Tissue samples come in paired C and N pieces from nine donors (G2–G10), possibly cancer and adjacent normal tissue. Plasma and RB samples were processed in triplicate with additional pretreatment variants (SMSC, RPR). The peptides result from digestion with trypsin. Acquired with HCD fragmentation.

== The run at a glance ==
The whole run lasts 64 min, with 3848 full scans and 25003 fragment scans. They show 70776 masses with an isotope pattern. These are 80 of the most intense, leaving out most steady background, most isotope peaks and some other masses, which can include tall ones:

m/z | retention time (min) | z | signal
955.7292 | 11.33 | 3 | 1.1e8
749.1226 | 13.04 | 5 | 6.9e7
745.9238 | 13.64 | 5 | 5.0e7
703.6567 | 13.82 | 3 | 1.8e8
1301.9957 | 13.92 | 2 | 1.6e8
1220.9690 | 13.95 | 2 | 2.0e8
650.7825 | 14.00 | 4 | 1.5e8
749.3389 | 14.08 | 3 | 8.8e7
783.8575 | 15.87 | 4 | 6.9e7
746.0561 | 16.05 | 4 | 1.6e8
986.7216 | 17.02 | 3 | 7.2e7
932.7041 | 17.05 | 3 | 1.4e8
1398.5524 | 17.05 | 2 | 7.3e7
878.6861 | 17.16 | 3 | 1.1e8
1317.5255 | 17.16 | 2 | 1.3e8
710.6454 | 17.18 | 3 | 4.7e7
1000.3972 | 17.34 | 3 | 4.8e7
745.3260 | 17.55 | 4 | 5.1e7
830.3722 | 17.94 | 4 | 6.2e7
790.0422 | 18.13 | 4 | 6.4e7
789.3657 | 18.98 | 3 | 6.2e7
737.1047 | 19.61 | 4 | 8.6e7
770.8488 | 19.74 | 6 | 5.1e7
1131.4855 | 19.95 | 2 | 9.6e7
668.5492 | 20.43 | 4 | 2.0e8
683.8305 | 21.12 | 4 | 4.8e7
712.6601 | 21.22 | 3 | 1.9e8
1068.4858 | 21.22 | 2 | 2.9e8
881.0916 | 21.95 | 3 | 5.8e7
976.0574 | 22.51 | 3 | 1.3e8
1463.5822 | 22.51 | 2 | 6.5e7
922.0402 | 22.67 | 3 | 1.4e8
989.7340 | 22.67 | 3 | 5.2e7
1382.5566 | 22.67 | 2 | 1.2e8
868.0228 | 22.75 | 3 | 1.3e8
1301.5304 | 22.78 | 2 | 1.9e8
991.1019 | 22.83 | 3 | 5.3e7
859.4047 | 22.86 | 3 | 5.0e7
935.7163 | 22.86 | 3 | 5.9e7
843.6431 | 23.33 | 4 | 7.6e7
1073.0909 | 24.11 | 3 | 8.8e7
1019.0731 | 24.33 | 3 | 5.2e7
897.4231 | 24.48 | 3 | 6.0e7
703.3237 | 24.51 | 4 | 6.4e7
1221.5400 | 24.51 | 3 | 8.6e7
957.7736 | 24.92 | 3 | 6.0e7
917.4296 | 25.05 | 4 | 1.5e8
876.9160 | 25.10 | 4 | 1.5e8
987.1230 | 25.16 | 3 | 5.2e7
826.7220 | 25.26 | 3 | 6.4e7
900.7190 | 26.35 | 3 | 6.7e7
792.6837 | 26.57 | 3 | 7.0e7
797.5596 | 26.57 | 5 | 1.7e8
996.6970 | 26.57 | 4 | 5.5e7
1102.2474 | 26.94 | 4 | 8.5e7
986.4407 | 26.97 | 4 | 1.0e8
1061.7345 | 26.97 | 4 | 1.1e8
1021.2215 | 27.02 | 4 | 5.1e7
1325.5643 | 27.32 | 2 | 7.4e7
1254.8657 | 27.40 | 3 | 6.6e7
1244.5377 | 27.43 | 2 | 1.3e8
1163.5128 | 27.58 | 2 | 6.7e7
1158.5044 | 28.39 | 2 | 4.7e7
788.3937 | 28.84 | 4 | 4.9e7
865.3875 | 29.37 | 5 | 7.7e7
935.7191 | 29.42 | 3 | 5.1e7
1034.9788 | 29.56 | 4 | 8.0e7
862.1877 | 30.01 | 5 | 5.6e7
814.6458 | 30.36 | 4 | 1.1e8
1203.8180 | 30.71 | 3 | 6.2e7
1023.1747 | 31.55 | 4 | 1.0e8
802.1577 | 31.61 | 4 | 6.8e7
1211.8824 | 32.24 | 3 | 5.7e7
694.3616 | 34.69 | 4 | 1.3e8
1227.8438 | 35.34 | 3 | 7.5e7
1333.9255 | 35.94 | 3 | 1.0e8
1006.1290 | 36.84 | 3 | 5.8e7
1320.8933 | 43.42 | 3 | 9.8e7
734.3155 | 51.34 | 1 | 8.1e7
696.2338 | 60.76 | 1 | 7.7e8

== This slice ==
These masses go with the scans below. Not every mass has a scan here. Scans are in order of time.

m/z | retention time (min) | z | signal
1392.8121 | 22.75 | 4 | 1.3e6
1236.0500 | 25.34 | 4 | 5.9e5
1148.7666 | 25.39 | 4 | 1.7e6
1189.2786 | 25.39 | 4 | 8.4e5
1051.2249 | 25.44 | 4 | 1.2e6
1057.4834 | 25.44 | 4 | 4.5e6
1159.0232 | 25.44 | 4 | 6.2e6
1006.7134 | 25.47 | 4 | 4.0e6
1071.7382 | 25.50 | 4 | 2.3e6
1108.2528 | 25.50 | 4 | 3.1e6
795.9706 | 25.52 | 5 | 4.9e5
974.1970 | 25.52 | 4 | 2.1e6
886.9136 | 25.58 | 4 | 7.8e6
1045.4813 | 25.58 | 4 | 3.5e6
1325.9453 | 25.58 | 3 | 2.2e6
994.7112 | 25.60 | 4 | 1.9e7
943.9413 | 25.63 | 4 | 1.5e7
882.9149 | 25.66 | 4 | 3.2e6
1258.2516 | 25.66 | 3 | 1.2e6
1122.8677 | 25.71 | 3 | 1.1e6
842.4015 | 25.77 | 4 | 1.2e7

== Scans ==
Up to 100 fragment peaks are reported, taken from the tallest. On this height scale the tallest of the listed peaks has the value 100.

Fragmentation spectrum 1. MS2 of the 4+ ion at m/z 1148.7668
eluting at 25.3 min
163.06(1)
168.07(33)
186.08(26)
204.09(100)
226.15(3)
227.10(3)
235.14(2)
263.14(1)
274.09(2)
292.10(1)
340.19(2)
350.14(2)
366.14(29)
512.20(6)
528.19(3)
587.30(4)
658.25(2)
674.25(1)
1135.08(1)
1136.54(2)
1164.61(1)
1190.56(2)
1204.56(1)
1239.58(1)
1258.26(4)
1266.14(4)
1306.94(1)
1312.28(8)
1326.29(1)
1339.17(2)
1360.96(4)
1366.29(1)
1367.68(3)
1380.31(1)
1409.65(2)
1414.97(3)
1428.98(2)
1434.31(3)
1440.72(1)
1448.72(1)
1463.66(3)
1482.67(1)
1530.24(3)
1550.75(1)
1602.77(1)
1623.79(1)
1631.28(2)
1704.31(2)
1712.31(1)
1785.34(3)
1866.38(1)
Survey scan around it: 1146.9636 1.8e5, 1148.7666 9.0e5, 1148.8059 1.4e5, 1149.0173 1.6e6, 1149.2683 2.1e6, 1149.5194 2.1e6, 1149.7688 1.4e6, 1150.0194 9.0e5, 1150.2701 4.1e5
Putative peptide: unassigned

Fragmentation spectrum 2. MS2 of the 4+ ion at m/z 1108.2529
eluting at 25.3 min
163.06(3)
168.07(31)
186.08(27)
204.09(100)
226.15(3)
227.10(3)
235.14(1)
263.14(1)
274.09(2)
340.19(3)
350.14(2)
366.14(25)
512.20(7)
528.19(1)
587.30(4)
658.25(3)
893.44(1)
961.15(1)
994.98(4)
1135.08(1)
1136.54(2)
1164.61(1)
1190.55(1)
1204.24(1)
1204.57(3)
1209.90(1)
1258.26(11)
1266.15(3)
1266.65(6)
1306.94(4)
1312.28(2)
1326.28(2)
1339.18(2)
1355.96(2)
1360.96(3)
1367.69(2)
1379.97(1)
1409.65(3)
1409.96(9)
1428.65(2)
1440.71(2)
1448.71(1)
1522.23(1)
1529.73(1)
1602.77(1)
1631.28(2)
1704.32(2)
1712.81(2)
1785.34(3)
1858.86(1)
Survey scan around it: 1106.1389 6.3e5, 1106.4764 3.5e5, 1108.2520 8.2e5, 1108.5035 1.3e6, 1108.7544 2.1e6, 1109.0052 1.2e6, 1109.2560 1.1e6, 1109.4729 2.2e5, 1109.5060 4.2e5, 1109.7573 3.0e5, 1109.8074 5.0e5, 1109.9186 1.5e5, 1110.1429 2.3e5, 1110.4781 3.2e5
Putative peptide: unidentified

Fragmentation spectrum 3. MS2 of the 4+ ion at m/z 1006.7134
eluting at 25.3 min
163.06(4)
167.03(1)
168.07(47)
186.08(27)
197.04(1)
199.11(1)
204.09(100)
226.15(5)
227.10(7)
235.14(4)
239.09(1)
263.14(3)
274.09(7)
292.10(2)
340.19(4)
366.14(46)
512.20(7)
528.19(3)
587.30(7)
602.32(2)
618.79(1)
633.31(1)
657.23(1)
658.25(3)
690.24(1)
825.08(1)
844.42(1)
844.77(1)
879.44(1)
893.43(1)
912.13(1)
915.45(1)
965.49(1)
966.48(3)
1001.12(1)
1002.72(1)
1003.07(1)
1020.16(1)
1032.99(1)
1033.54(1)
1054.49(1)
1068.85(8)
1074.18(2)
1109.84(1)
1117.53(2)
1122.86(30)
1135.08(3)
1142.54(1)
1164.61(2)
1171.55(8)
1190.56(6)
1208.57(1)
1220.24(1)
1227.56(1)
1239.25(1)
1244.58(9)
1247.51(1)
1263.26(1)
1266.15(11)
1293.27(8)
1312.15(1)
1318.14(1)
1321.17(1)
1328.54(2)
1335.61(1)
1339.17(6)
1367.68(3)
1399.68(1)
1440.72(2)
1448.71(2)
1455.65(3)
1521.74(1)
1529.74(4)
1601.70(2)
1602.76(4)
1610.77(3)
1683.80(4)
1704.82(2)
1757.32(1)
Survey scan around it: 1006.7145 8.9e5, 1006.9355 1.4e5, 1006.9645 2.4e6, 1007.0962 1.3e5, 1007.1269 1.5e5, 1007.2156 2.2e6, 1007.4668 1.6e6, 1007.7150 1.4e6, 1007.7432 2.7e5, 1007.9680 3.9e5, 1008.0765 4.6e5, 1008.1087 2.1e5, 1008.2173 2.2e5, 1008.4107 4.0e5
Putative peptide: VYPELPKPSISSN(HexNAc3Hex4Fuc1NeuAc1)NSKPVEDK at M+1
Match confidence: 90%
Assigned peaks: 587.30 (y5); 1033.54 (y19++); 263.14 (b2); 602.32 (b5); 235.14 (a2); 168.07 (oxonium HexNAc-2H2O); 186.08 (oxonium HexNAc-H2O); 204.09 (oxonium HexNAc); 274.09 (oxonium NeuAc-H2O); 292.10 (oxonium NeuAc); 366.14 (oxonium HexHexNAc); 512.20 (oxonium HexHexNAcFuc); 528.19 (oxonium Hex2HexNAc); 657.23 (oxonium HexHexNAcNeuAc); 912.13 (Y2+++); 1020.16 (Y4+++); 1074.18 (Y5+++); 1164.61 (Y0++); 1266.15 (Y1++); 1339.17 (Y1+Fuc++); 1367.68 (Y2++); 1440.72 (Y2+Fuc++); 1448.71 (Y3++); 1529.74 (Y4++); 1610.77 (Y5++); 199.11 (internal PE-CO); 226.15 (internal PK); 227.10 (internal PE); 340.19 (internal PEL)

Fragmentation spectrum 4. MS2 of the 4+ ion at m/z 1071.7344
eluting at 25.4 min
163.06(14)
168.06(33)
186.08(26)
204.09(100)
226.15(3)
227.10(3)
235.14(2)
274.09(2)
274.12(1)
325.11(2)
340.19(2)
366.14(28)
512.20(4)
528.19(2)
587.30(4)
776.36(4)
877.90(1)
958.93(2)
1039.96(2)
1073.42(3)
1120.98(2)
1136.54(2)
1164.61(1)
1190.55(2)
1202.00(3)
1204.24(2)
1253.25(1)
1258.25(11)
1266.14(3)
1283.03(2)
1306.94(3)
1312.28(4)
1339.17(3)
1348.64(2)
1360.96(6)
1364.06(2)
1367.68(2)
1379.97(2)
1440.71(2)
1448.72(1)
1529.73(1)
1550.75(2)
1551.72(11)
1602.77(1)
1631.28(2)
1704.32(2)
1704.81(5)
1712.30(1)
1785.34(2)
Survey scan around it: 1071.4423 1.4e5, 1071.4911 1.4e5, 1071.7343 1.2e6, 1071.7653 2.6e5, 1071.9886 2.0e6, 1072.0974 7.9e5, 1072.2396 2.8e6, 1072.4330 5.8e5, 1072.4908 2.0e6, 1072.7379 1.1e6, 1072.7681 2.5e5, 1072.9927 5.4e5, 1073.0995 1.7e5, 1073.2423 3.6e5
Putative peptide: unidentified

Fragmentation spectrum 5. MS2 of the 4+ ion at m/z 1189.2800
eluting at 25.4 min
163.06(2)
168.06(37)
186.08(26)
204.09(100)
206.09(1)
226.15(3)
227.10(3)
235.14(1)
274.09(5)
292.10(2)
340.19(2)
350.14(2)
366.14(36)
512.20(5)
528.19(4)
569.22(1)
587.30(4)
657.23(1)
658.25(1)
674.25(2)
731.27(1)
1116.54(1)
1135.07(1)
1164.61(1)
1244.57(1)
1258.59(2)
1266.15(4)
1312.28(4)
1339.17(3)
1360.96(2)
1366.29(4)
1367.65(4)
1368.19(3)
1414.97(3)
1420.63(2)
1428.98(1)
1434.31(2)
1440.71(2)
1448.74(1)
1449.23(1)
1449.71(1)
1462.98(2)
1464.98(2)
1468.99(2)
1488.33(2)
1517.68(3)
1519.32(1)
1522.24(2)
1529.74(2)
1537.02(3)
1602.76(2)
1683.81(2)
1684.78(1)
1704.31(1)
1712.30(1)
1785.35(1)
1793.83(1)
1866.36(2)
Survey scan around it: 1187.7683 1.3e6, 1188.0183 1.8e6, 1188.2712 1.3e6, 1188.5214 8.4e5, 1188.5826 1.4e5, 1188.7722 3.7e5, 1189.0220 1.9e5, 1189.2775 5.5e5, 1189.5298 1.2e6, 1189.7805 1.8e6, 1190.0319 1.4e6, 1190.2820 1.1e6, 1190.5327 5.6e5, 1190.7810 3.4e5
Putative peptide: unassigned

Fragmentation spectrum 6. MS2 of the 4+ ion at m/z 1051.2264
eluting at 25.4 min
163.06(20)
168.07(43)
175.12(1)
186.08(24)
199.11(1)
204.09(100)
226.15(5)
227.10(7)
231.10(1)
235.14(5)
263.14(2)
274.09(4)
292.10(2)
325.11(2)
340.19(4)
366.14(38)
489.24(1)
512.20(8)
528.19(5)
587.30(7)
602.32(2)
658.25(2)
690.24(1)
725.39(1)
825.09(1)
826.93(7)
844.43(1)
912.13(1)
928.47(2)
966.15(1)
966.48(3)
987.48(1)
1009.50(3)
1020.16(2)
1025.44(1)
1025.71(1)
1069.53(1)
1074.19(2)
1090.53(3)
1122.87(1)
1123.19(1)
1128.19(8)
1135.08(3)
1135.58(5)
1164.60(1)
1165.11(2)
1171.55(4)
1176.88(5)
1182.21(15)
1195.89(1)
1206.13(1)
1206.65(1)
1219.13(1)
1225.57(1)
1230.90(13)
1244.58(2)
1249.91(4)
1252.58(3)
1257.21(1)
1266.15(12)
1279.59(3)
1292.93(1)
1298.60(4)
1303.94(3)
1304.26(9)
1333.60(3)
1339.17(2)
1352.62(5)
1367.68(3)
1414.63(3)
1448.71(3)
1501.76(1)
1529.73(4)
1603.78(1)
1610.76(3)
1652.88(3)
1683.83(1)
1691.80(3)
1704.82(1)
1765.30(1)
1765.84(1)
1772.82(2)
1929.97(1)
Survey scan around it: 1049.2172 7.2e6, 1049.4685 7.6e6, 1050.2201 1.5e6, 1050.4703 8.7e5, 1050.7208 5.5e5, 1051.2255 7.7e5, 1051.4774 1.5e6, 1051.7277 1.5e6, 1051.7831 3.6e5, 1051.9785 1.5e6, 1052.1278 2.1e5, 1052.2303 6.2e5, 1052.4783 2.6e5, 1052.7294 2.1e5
Putative peptide: VYPELPKPSISSNNSKPVEDK with an N-glycan of about 1874 Da, composition not settled
Match confidence: 90%
Assigned peaks: 587.30 (y5); 1501.76 (y14); 263.14 (b2); 489.24 (b4); 602.32 (b5); 235.14 (a2); 168.07 (oxonium HexNAc-2H2O); 186.08 (oxonium HexNAc-H2O); 204.09 (oxonium HexNAc); 366.14 (oxonium HexHexNAc); 512.20 (oxonium HexHexNAcFuc); 528.19 (oxonium Hex2HexNAc); 844.43 (Y1+++); 912.13 (Y2+++); 966.15 (Y3+++); 1020.16 (Y4+++); 1074.19 (Y5+++); 1164.60 (Y0++); 1266.15 (Y1++); 1339.17 (Y1+Fuc++); 1367.68 (Y2++); 1448.71 (Y3++); 1529.73 (Y4++); 1610.76 (Y5++); 199.11 (internal PE-CO); 226.15 (internal PK); 227.10 (internal PE); 340.19 (internal PEL); 966.48 (Y3+++ isotope); 1165.11 (Y0++ isotope)

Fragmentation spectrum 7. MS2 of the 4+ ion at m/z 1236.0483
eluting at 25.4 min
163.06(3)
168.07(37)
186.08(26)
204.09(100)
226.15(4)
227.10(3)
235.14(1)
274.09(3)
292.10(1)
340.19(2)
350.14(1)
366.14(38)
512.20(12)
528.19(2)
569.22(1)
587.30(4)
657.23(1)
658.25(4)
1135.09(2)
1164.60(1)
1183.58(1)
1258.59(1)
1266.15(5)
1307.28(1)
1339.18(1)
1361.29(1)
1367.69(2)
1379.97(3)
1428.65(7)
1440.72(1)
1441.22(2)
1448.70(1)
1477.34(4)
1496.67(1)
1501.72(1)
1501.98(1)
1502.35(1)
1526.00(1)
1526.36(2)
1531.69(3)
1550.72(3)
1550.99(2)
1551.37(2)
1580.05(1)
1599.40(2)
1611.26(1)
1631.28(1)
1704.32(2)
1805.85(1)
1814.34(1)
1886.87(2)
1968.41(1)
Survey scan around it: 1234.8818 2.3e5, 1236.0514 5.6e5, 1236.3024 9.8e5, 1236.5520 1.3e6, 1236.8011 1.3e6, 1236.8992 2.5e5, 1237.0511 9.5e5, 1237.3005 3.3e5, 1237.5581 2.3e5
Putative peptide: no confident match

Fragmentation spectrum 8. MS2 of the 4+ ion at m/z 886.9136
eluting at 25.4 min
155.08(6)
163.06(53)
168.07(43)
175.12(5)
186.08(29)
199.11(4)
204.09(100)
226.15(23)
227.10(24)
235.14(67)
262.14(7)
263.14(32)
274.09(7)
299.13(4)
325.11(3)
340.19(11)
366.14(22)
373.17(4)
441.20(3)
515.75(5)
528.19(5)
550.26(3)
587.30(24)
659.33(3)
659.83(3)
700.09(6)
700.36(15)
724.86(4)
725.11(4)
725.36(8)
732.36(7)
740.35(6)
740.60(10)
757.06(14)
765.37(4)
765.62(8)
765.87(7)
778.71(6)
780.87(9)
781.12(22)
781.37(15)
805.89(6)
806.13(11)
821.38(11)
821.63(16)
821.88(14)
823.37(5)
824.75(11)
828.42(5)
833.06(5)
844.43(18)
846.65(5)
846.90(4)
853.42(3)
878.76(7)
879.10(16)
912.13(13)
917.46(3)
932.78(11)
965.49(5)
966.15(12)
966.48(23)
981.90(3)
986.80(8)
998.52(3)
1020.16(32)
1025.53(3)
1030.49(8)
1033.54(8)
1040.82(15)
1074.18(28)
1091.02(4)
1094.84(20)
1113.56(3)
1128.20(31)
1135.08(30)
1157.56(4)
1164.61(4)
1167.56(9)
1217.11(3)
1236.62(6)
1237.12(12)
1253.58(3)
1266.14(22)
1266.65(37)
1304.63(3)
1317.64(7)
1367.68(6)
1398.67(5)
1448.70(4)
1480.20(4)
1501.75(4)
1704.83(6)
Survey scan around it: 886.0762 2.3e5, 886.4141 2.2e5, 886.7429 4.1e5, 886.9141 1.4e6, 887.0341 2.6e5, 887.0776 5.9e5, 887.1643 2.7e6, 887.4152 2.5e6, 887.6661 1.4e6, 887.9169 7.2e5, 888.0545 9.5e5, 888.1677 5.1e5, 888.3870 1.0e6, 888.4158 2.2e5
Putative peptide: VYPELPKPSISSN(HexNAc2Hex5)NSKPVEDK
Match confidence: 90%
Assigned peaks: 262.14 (y2); 587.30 (y5); 1501.75 (y14); 1033.54 (y19++); 263.14 (b2); 373.17 (y3-H2O); 1025.53 (b19-NH3++); 235.14 (a2); 168.07 (oxonium HexNAc-2H2O); 186.08 (oxonium HexNAc-H2O); 204.09 (oxonium HexNAc); 366.14 (oxonium HexHexNAc); 528.19 (oxonium Hex2HexNAc); 724.86 (Y3++++); 765.37 (Y4++++); 805.89 (Y5++++); 844.43 (Y1+++); 912.13 (Y2+++); 966.15 (Y3+++); 1020.16 (Y4+++); 1074.18 (Y5+++); 1164.61 (Y0++); 1266.14 (Y1++); 1367.68 (Y2++); 1448.70 (Y3++); 199.11 (internal PE-CO); 226.15 (internal PK); 227.10 (internal PE); 340.19 (internal PEL); 441.20 (internal PVED); 725.11 (Y3++++ isotope); 725.36 (Y3++++ 2nd isotope); 765.62 (Y4++++ isotope); 765.87 (Y4++++ 2nd isotope); 806.13 (Y5++++ isotope); 966.48 (Y3+++ isotope); 1266.65 (Y1++ isotope)

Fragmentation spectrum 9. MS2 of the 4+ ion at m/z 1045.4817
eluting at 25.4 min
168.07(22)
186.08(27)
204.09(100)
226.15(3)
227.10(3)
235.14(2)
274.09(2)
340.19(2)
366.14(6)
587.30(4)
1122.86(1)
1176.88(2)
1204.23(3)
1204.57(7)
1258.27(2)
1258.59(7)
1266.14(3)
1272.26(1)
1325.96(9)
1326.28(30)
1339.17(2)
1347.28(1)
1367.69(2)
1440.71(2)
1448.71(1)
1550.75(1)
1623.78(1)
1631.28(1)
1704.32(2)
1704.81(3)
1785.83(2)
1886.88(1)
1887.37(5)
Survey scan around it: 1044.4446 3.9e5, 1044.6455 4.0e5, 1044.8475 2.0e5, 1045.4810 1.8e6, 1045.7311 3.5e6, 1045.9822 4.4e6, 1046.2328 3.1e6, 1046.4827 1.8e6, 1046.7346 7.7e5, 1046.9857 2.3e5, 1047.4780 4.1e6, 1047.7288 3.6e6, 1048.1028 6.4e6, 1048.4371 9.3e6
Putative peptide: none found

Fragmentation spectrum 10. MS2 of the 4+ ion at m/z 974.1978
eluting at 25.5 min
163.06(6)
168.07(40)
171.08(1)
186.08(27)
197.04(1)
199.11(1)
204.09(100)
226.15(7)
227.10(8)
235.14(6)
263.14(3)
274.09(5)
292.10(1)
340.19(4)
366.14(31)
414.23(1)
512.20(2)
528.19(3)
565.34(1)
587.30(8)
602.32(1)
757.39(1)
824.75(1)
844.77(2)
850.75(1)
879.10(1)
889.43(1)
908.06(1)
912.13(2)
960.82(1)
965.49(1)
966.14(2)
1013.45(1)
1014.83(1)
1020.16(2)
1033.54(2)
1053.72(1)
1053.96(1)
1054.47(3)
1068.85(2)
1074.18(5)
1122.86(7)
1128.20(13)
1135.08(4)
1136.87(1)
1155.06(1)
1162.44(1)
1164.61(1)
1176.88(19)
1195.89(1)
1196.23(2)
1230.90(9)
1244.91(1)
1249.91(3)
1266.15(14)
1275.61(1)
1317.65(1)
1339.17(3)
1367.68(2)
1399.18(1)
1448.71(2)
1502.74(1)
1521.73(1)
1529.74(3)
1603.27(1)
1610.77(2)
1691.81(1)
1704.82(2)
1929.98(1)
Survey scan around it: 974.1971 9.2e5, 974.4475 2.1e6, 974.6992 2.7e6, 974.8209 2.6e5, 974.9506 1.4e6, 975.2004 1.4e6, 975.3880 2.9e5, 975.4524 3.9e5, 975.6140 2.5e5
Putative peptide: VYPELPKPSISSNNSKPVEDK carrying about 1566 Da of N-glycan of unsettled composition
Match confidence: 90%
Assigned peaks: 587.30 (y5); 1317.65 (y12); 1033.54 (y19++); 263.14 (b2); 602.32 (b5); 414.23 (b7++); 235.14 (a2); 168.07 (oxonium HexNAc-2H2O); 186.08 (oxonium HexNAc-H2O); 204.09 (oxonium HexNAc); 366.14 (oxonium HexHexNAc); 512.20 (oxonium HexHexNAcFuc); 528.19 (oxonium Hex2HexNAc); 912.13 (Y2+++); 960.82 (Y2+Fuc+++); 966.14 (Y3+++); 1020.16 (Y4+++); 1074.18 (Y5+++); 1164.61 (Y0++); 1266.15 (Y1++); 1339.17 (Y1+Fuc++); 1367.68 (Y2++); 1448.71 (Y3++); 1529.74 (Y4++); 1610.77 (Y5++); 199.11 (internal PE-CO); 226.15 (internal PK); 227.10 (internal PE); 340.19 (internal PEL); 565.34 (internal PELPK)

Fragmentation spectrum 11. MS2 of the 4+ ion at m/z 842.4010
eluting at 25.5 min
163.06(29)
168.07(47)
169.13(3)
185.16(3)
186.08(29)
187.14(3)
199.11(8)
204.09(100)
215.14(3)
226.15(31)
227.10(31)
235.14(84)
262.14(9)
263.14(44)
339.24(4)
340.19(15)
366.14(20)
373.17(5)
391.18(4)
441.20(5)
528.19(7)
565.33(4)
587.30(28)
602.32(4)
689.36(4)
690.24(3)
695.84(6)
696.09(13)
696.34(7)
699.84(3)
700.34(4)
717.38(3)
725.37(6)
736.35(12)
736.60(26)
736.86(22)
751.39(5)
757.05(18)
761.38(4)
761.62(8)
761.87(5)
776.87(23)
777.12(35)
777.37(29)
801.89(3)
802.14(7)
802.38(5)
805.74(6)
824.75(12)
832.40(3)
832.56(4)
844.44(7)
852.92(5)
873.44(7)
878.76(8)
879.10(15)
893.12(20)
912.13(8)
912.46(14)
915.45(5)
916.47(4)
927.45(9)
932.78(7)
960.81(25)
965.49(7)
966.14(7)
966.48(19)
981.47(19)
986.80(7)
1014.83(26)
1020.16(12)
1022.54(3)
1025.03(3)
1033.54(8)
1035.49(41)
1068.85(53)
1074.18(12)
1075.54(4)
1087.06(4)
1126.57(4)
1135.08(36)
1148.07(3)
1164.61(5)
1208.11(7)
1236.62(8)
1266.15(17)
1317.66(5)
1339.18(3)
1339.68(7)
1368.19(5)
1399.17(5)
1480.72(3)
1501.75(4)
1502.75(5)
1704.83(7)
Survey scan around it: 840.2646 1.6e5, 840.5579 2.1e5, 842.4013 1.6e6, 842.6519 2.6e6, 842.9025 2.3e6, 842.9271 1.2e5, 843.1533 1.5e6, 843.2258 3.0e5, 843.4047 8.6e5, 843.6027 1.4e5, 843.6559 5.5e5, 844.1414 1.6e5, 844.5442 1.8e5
Putative peptide: VYPELPKPSISSN(HexNAc2Hex3Fuc1)NSKPVEDK
Match confidence: 90%
Assigned peaks: 262.14 (y2); 391.18 (y3); 587.30 (y5); 916.47 (y8); 1317.66 (y12); 1501.75 (y14); 1033.54 (y19++); 689.36 (y19+++); 263.14 (b2); 602.32 (b5); 373.17 (y3-H2O); 1025.03 (b19-H2O++); 235.14 (a2); 168.07 (oxonium HexNAc-2H2O); 186.08 (oxonium HexNAc-H2O); 204.09 (oxonium HexNAc); 366.14 (oxonium HexHexNAc); 528.19 (oxonium Hex2HexNAc); 844.44 (Y1+++); 893.12 (Y1+Fuc+++); 912.13 (Y2+++); 960.81 (Y2+Fuc+++); 966.14 (Y3+++); 1020.16 (Y4+++); 1074.18 (Y5+++); 1164.61 (Y0++); 1266.15 (Y1++); 1339.18 (Y1+Fuc++); 199.11 (internal PE-CO); 226.15 (internal PK); 227.10 (internal PE); 339.24 (internal LPK); 340.19 (internal PEL); 441.20 (internal PVED); 565.33 (internal PELPK); 912.46 (Y2+++ isotope); 966.48 (Y3+++ isotope); 1339.68 (Y1+Fuc++ isotope); 1502.75 (y14 isotope)

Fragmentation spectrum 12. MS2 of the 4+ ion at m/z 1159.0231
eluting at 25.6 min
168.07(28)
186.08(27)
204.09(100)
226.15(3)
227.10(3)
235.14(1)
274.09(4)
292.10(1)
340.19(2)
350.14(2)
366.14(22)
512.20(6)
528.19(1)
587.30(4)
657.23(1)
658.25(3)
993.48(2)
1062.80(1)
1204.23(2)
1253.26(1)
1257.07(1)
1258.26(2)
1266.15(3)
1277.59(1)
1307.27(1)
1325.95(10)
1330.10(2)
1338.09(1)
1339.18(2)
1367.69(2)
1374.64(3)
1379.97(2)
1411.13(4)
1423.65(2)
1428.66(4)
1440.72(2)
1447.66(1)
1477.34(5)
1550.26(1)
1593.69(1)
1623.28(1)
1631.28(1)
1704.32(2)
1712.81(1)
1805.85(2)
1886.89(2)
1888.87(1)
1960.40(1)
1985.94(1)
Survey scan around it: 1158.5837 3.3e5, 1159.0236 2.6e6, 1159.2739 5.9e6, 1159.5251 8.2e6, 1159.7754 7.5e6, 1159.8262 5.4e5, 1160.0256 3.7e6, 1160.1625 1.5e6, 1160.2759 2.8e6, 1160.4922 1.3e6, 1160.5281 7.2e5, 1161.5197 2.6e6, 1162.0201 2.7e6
Putative peptide: not identified

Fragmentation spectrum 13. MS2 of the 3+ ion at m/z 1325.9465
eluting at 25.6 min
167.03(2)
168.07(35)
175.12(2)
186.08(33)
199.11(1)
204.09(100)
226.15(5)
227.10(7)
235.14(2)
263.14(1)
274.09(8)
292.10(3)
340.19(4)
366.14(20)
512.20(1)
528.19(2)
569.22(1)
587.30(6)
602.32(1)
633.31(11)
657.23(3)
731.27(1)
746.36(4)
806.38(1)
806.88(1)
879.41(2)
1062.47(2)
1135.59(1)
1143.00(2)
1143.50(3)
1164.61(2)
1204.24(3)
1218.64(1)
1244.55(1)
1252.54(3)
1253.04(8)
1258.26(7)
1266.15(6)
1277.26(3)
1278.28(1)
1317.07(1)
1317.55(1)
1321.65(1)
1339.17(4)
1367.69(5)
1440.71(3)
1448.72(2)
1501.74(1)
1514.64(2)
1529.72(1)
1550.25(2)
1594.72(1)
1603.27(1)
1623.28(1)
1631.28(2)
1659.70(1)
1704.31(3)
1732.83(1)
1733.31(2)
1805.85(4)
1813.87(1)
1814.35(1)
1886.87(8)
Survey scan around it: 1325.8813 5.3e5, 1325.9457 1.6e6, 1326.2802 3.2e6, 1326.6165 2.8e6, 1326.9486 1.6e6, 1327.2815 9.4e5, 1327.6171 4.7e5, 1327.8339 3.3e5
Putative peptide: VYPELPKPSISSNNSKPVEDK, glycosylated (about 1648 Da of glycan, composition uncertain)
Match confidence: 90%
Assigned peaks: 587.30 (y5); 1501.74 (y14); 263.14 (b2); 602.32 (b5); 235.14 (a2); 168.07 (oxonium HexNAc-2H2O); 186.08 (oxonium HexNAc-H2O); 204.09 (oxonium HexNAc); 366.14 (oxonium HexHexNAc); 512.20 (oxonium HexHexNAcFuc); 528.19 (oxonium Hex2HexNAc); 1164.61 (Y0++); 1266.15 (Y1++); 1339.17 (Y1+Fuc++); 1367.69 (Y2++); 1440.71 (Y2+Fuc++); 1448.72 (Y3++); 1529.72 (Y4++); 199.11 (internal PE-CO); 226.15 (internal PK); 227.10 (internal PE); 340.19 (internal PEL)

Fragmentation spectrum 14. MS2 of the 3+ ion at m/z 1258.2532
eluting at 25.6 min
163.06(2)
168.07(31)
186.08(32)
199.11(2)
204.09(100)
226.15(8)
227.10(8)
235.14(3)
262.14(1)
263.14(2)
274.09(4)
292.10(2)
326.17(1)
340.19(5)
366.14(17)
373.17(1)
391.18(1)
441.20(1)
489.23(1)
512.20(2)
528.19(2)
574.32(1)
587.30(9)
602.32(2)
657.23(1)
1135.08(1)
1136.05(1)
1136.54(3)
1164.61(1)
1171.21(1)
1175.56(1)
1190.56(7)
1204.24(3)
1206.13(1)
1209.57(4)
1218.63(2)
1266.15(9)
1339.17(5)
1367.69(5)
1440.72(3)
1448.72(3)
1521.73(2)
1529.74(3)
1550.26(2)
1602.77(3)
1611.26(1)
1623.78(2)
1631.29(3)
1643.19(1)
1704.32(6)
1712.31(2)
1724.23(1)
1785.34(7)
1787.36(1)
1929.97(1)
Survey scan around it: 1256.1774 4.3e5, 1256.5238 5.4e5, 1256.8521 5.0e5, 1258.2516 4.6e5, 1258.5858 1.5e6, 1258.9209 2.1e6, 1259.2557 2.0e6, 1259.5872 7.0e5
Putative peptide: VYPELPKPSISSNNSKPVEDK, glycosylated (about 1445 Da of glycan, composition uncertain)
Match confidence: 90%
Assigned peaks: 262.14 (y2); 391.18 (y3); 587.30 (y5); 263.14 (b2); 489.23 (b4); 602.32 (b5); 373.17 (y3-H2O); 235.14 (a2); 574.32 (a5); 168.07 (oxonium HexNAc-2H2O); 186.08 (oxonium HexNAc-H2O); 204.09 (oxonium HexNAc); 366.14 (oxonium HexHexNAc); 512.20 (oxonium HexHexNAcFuc); 528.19 (oxonium Hex2HexNAc); 1164.61 (Y0++); 1266.15 (Y1++); 1339.17 (Y1+Fuc++); 1367.69 (Y2++); 1440.72 (Y2+Fuc++); 1448.72 (Y3++); 1529.74 (Y4++); 199.11 (internal PE-CO); 226.15 (internal PK); 227.10 (internal PE); 326.17 (internal PVE); 340.19 (internal PEL); 441.20 (internal PVED)

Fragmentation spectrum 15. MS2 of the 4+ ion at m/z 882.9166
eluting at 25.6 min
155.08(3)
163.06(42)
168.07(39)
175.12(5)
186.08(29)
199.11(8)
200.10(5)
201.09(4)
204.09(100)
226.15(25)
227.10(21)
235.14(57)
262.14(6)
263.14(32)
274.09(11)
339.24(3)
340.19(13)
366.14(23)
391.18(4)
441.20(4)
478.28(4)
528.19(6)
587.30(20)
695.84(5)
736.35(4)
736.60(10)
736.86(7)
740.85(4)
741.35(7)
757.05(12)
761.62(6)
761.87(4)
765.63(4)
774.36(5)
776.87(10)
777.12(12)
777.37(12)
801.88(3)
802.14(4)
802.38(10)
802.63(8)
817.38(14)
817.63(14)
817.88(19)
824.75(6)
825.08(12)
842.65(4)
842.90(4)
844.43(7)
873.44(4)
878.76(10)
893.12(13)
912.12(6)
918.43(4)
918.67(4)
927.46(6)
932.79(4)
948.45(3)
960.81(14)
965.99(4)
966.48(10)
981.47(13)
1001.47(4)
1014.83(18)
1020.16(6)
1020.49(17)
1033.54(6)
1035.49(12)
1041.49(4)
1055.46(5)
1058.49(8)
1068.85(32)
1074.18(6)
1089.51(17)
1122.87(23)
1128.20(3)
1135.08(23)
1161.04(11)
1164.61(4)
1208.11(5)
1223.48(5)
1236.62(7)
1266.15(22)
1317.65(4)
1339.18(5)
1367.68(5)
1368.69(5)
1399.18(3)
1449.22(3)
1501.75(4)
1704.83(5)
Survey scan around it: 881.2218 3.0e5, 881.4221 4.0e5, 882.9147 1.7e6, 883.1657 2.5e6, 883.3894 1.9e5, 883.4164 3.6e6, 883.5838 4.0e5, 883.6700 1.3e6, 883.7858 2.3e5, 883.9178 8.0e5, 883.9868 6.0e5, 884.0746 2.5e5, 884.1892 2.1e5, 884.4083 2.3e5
Putative peptide: VYPELPKPSISSN(HexNAc2Hex4Fuc1)NSKPVEDK
Match confidence: 90%
Assigned peaks: 262.14 (y2); 391.18 (y3); 587.30 (y5); 1501.75 (y14); 1033.54 (y19++); 263.14 (b2); 235.14 (a2); 168.07 (oxonium HexNAc-2H2O); 186.08 (oxonium HexNAc-H2O); 204.09 (oxonium HexNAc); 366.14 (oxonium HexHexNAc); 528.19 (oxonium Hex2HexNAc); 844.43 (Y1+++); 893.12 (Y1+Fuc+++); 912.12 (Y2+++); 960.81 (Y2+Fuc+++); 1020.16 (Y4+++); 1074.18 (Y5+++); 1164.61 (Y0++); 1266.15 (Y1++); 1339.18 (Y1+Fuc++); 1367.68 (Y2++); 199.11 (internal PE-CO); 226.15 (internal PK); 227.10 (internal PE); 339.24 (internal LPK); 340.19 (internal PEL); 441.20 (internal PVED); 1020.49 (Y4+++ isotope)

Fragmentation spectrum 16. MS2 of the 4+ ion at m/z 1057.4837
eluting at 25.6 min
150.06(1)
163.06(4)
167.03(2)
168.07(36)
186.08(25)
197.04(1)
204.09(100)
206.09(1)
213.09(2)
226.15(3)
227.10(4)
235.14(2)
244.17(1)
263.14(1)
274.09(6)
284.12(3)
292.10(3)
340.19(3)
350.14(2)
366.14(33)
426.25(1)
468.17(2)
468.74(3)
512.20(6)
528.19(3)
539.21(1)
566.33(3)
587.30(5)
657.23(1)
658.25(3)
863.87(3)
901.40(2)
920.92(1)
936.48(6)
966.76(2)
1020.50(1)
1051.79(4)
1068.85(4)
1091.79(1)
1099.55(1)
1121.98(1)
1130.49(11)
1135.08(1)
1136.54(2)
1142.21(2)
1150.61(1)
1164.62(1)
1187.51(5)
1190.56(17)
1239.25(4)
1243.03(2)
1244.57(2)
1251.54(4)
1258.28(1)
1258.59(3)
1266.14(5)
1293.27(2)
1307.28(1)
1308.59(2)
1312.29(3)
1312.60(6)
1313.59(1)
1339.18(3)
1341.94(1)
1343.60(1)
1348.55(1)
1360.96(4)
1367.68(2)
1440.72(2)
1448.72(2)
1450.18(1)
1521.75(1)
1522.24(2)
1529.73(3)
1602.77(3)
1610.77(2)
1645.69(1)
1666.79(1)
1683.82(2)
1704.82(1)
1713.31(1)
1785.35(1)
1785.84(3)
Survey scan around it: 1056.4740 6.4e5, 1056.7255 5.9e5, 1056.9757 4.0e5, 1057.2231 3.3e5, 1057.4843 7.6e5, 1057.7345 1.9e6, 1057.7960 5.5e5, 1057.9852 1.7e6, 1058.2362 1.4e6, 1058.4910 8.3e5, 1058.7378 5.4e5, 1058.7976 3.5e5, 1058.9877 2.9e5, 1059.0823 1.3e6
Putative peptide: not identified

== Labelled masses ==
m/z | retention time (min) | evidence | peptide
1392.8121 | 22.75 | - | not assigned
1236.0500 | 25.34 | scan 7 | not assigned
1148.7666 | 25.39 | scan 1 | not assigned
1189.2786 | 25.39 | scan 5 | not assigned
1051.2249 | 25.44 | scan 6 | VYPELPKPSISSNNSKPVEDK carrying about 1874 Da of N-glycan of unsettled composition
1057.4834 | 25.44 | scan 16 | not assigned
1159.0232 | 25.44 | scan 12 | not assigned
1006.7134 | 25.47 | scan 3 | VYPELPKPSISSN(HexNAc3Hex4Fuc1NeuAc1)NSKPVEDK at M+1
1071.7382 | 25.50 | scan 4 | not assigned
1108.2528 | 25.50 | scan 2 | not assigned
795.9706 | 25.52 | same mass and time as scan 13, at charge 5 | VYPELPKPSISSNNSKPVEDK with an N-glycan of about 1648 Da, composition not settled
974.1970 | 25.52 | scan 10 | VYPELPKPSISSNNSKPVEDK with an N-glycan of about 1566 Da, composition not settled
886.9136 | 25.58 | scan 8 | VYPELPKPSISSN(HexNAc2Hex5)NSKPVEDK
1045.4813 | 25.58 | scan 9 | not assigned
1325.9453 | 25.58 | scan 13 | VYPELPKPSISSNNSKPVEDK with an N-glycan of about 1648 Da, composition not settled
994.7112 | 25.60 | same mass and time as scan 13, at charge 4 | VYPELPKPSISSNNSKPVEDK with an N-glycan of about 1648 Da, composition not settled
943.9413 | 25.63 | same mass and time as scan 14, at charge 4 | VYPELPKPSISSNNSKPVEDK plus an N-glycan near 1445 Da; its composition is open
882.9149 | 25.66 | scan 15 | VYPELPKPSISSN(HexNAc2Hex4Fuc1)NSKPVEDK
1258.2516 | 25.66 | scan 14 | VYPELPKPSISSNNSKPVEDK, glycosylated (about 1445 Da of glycan, composition uncertain)
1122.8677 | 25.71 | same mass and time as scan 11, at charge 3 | VYPELPKPSISSN(HexNAc2Hex3Fuc1)NSKPVEDK
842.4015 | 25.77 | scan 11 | VYPELPKPSISSN(HexNAc2Hex3Fuc1)NSKPVEDK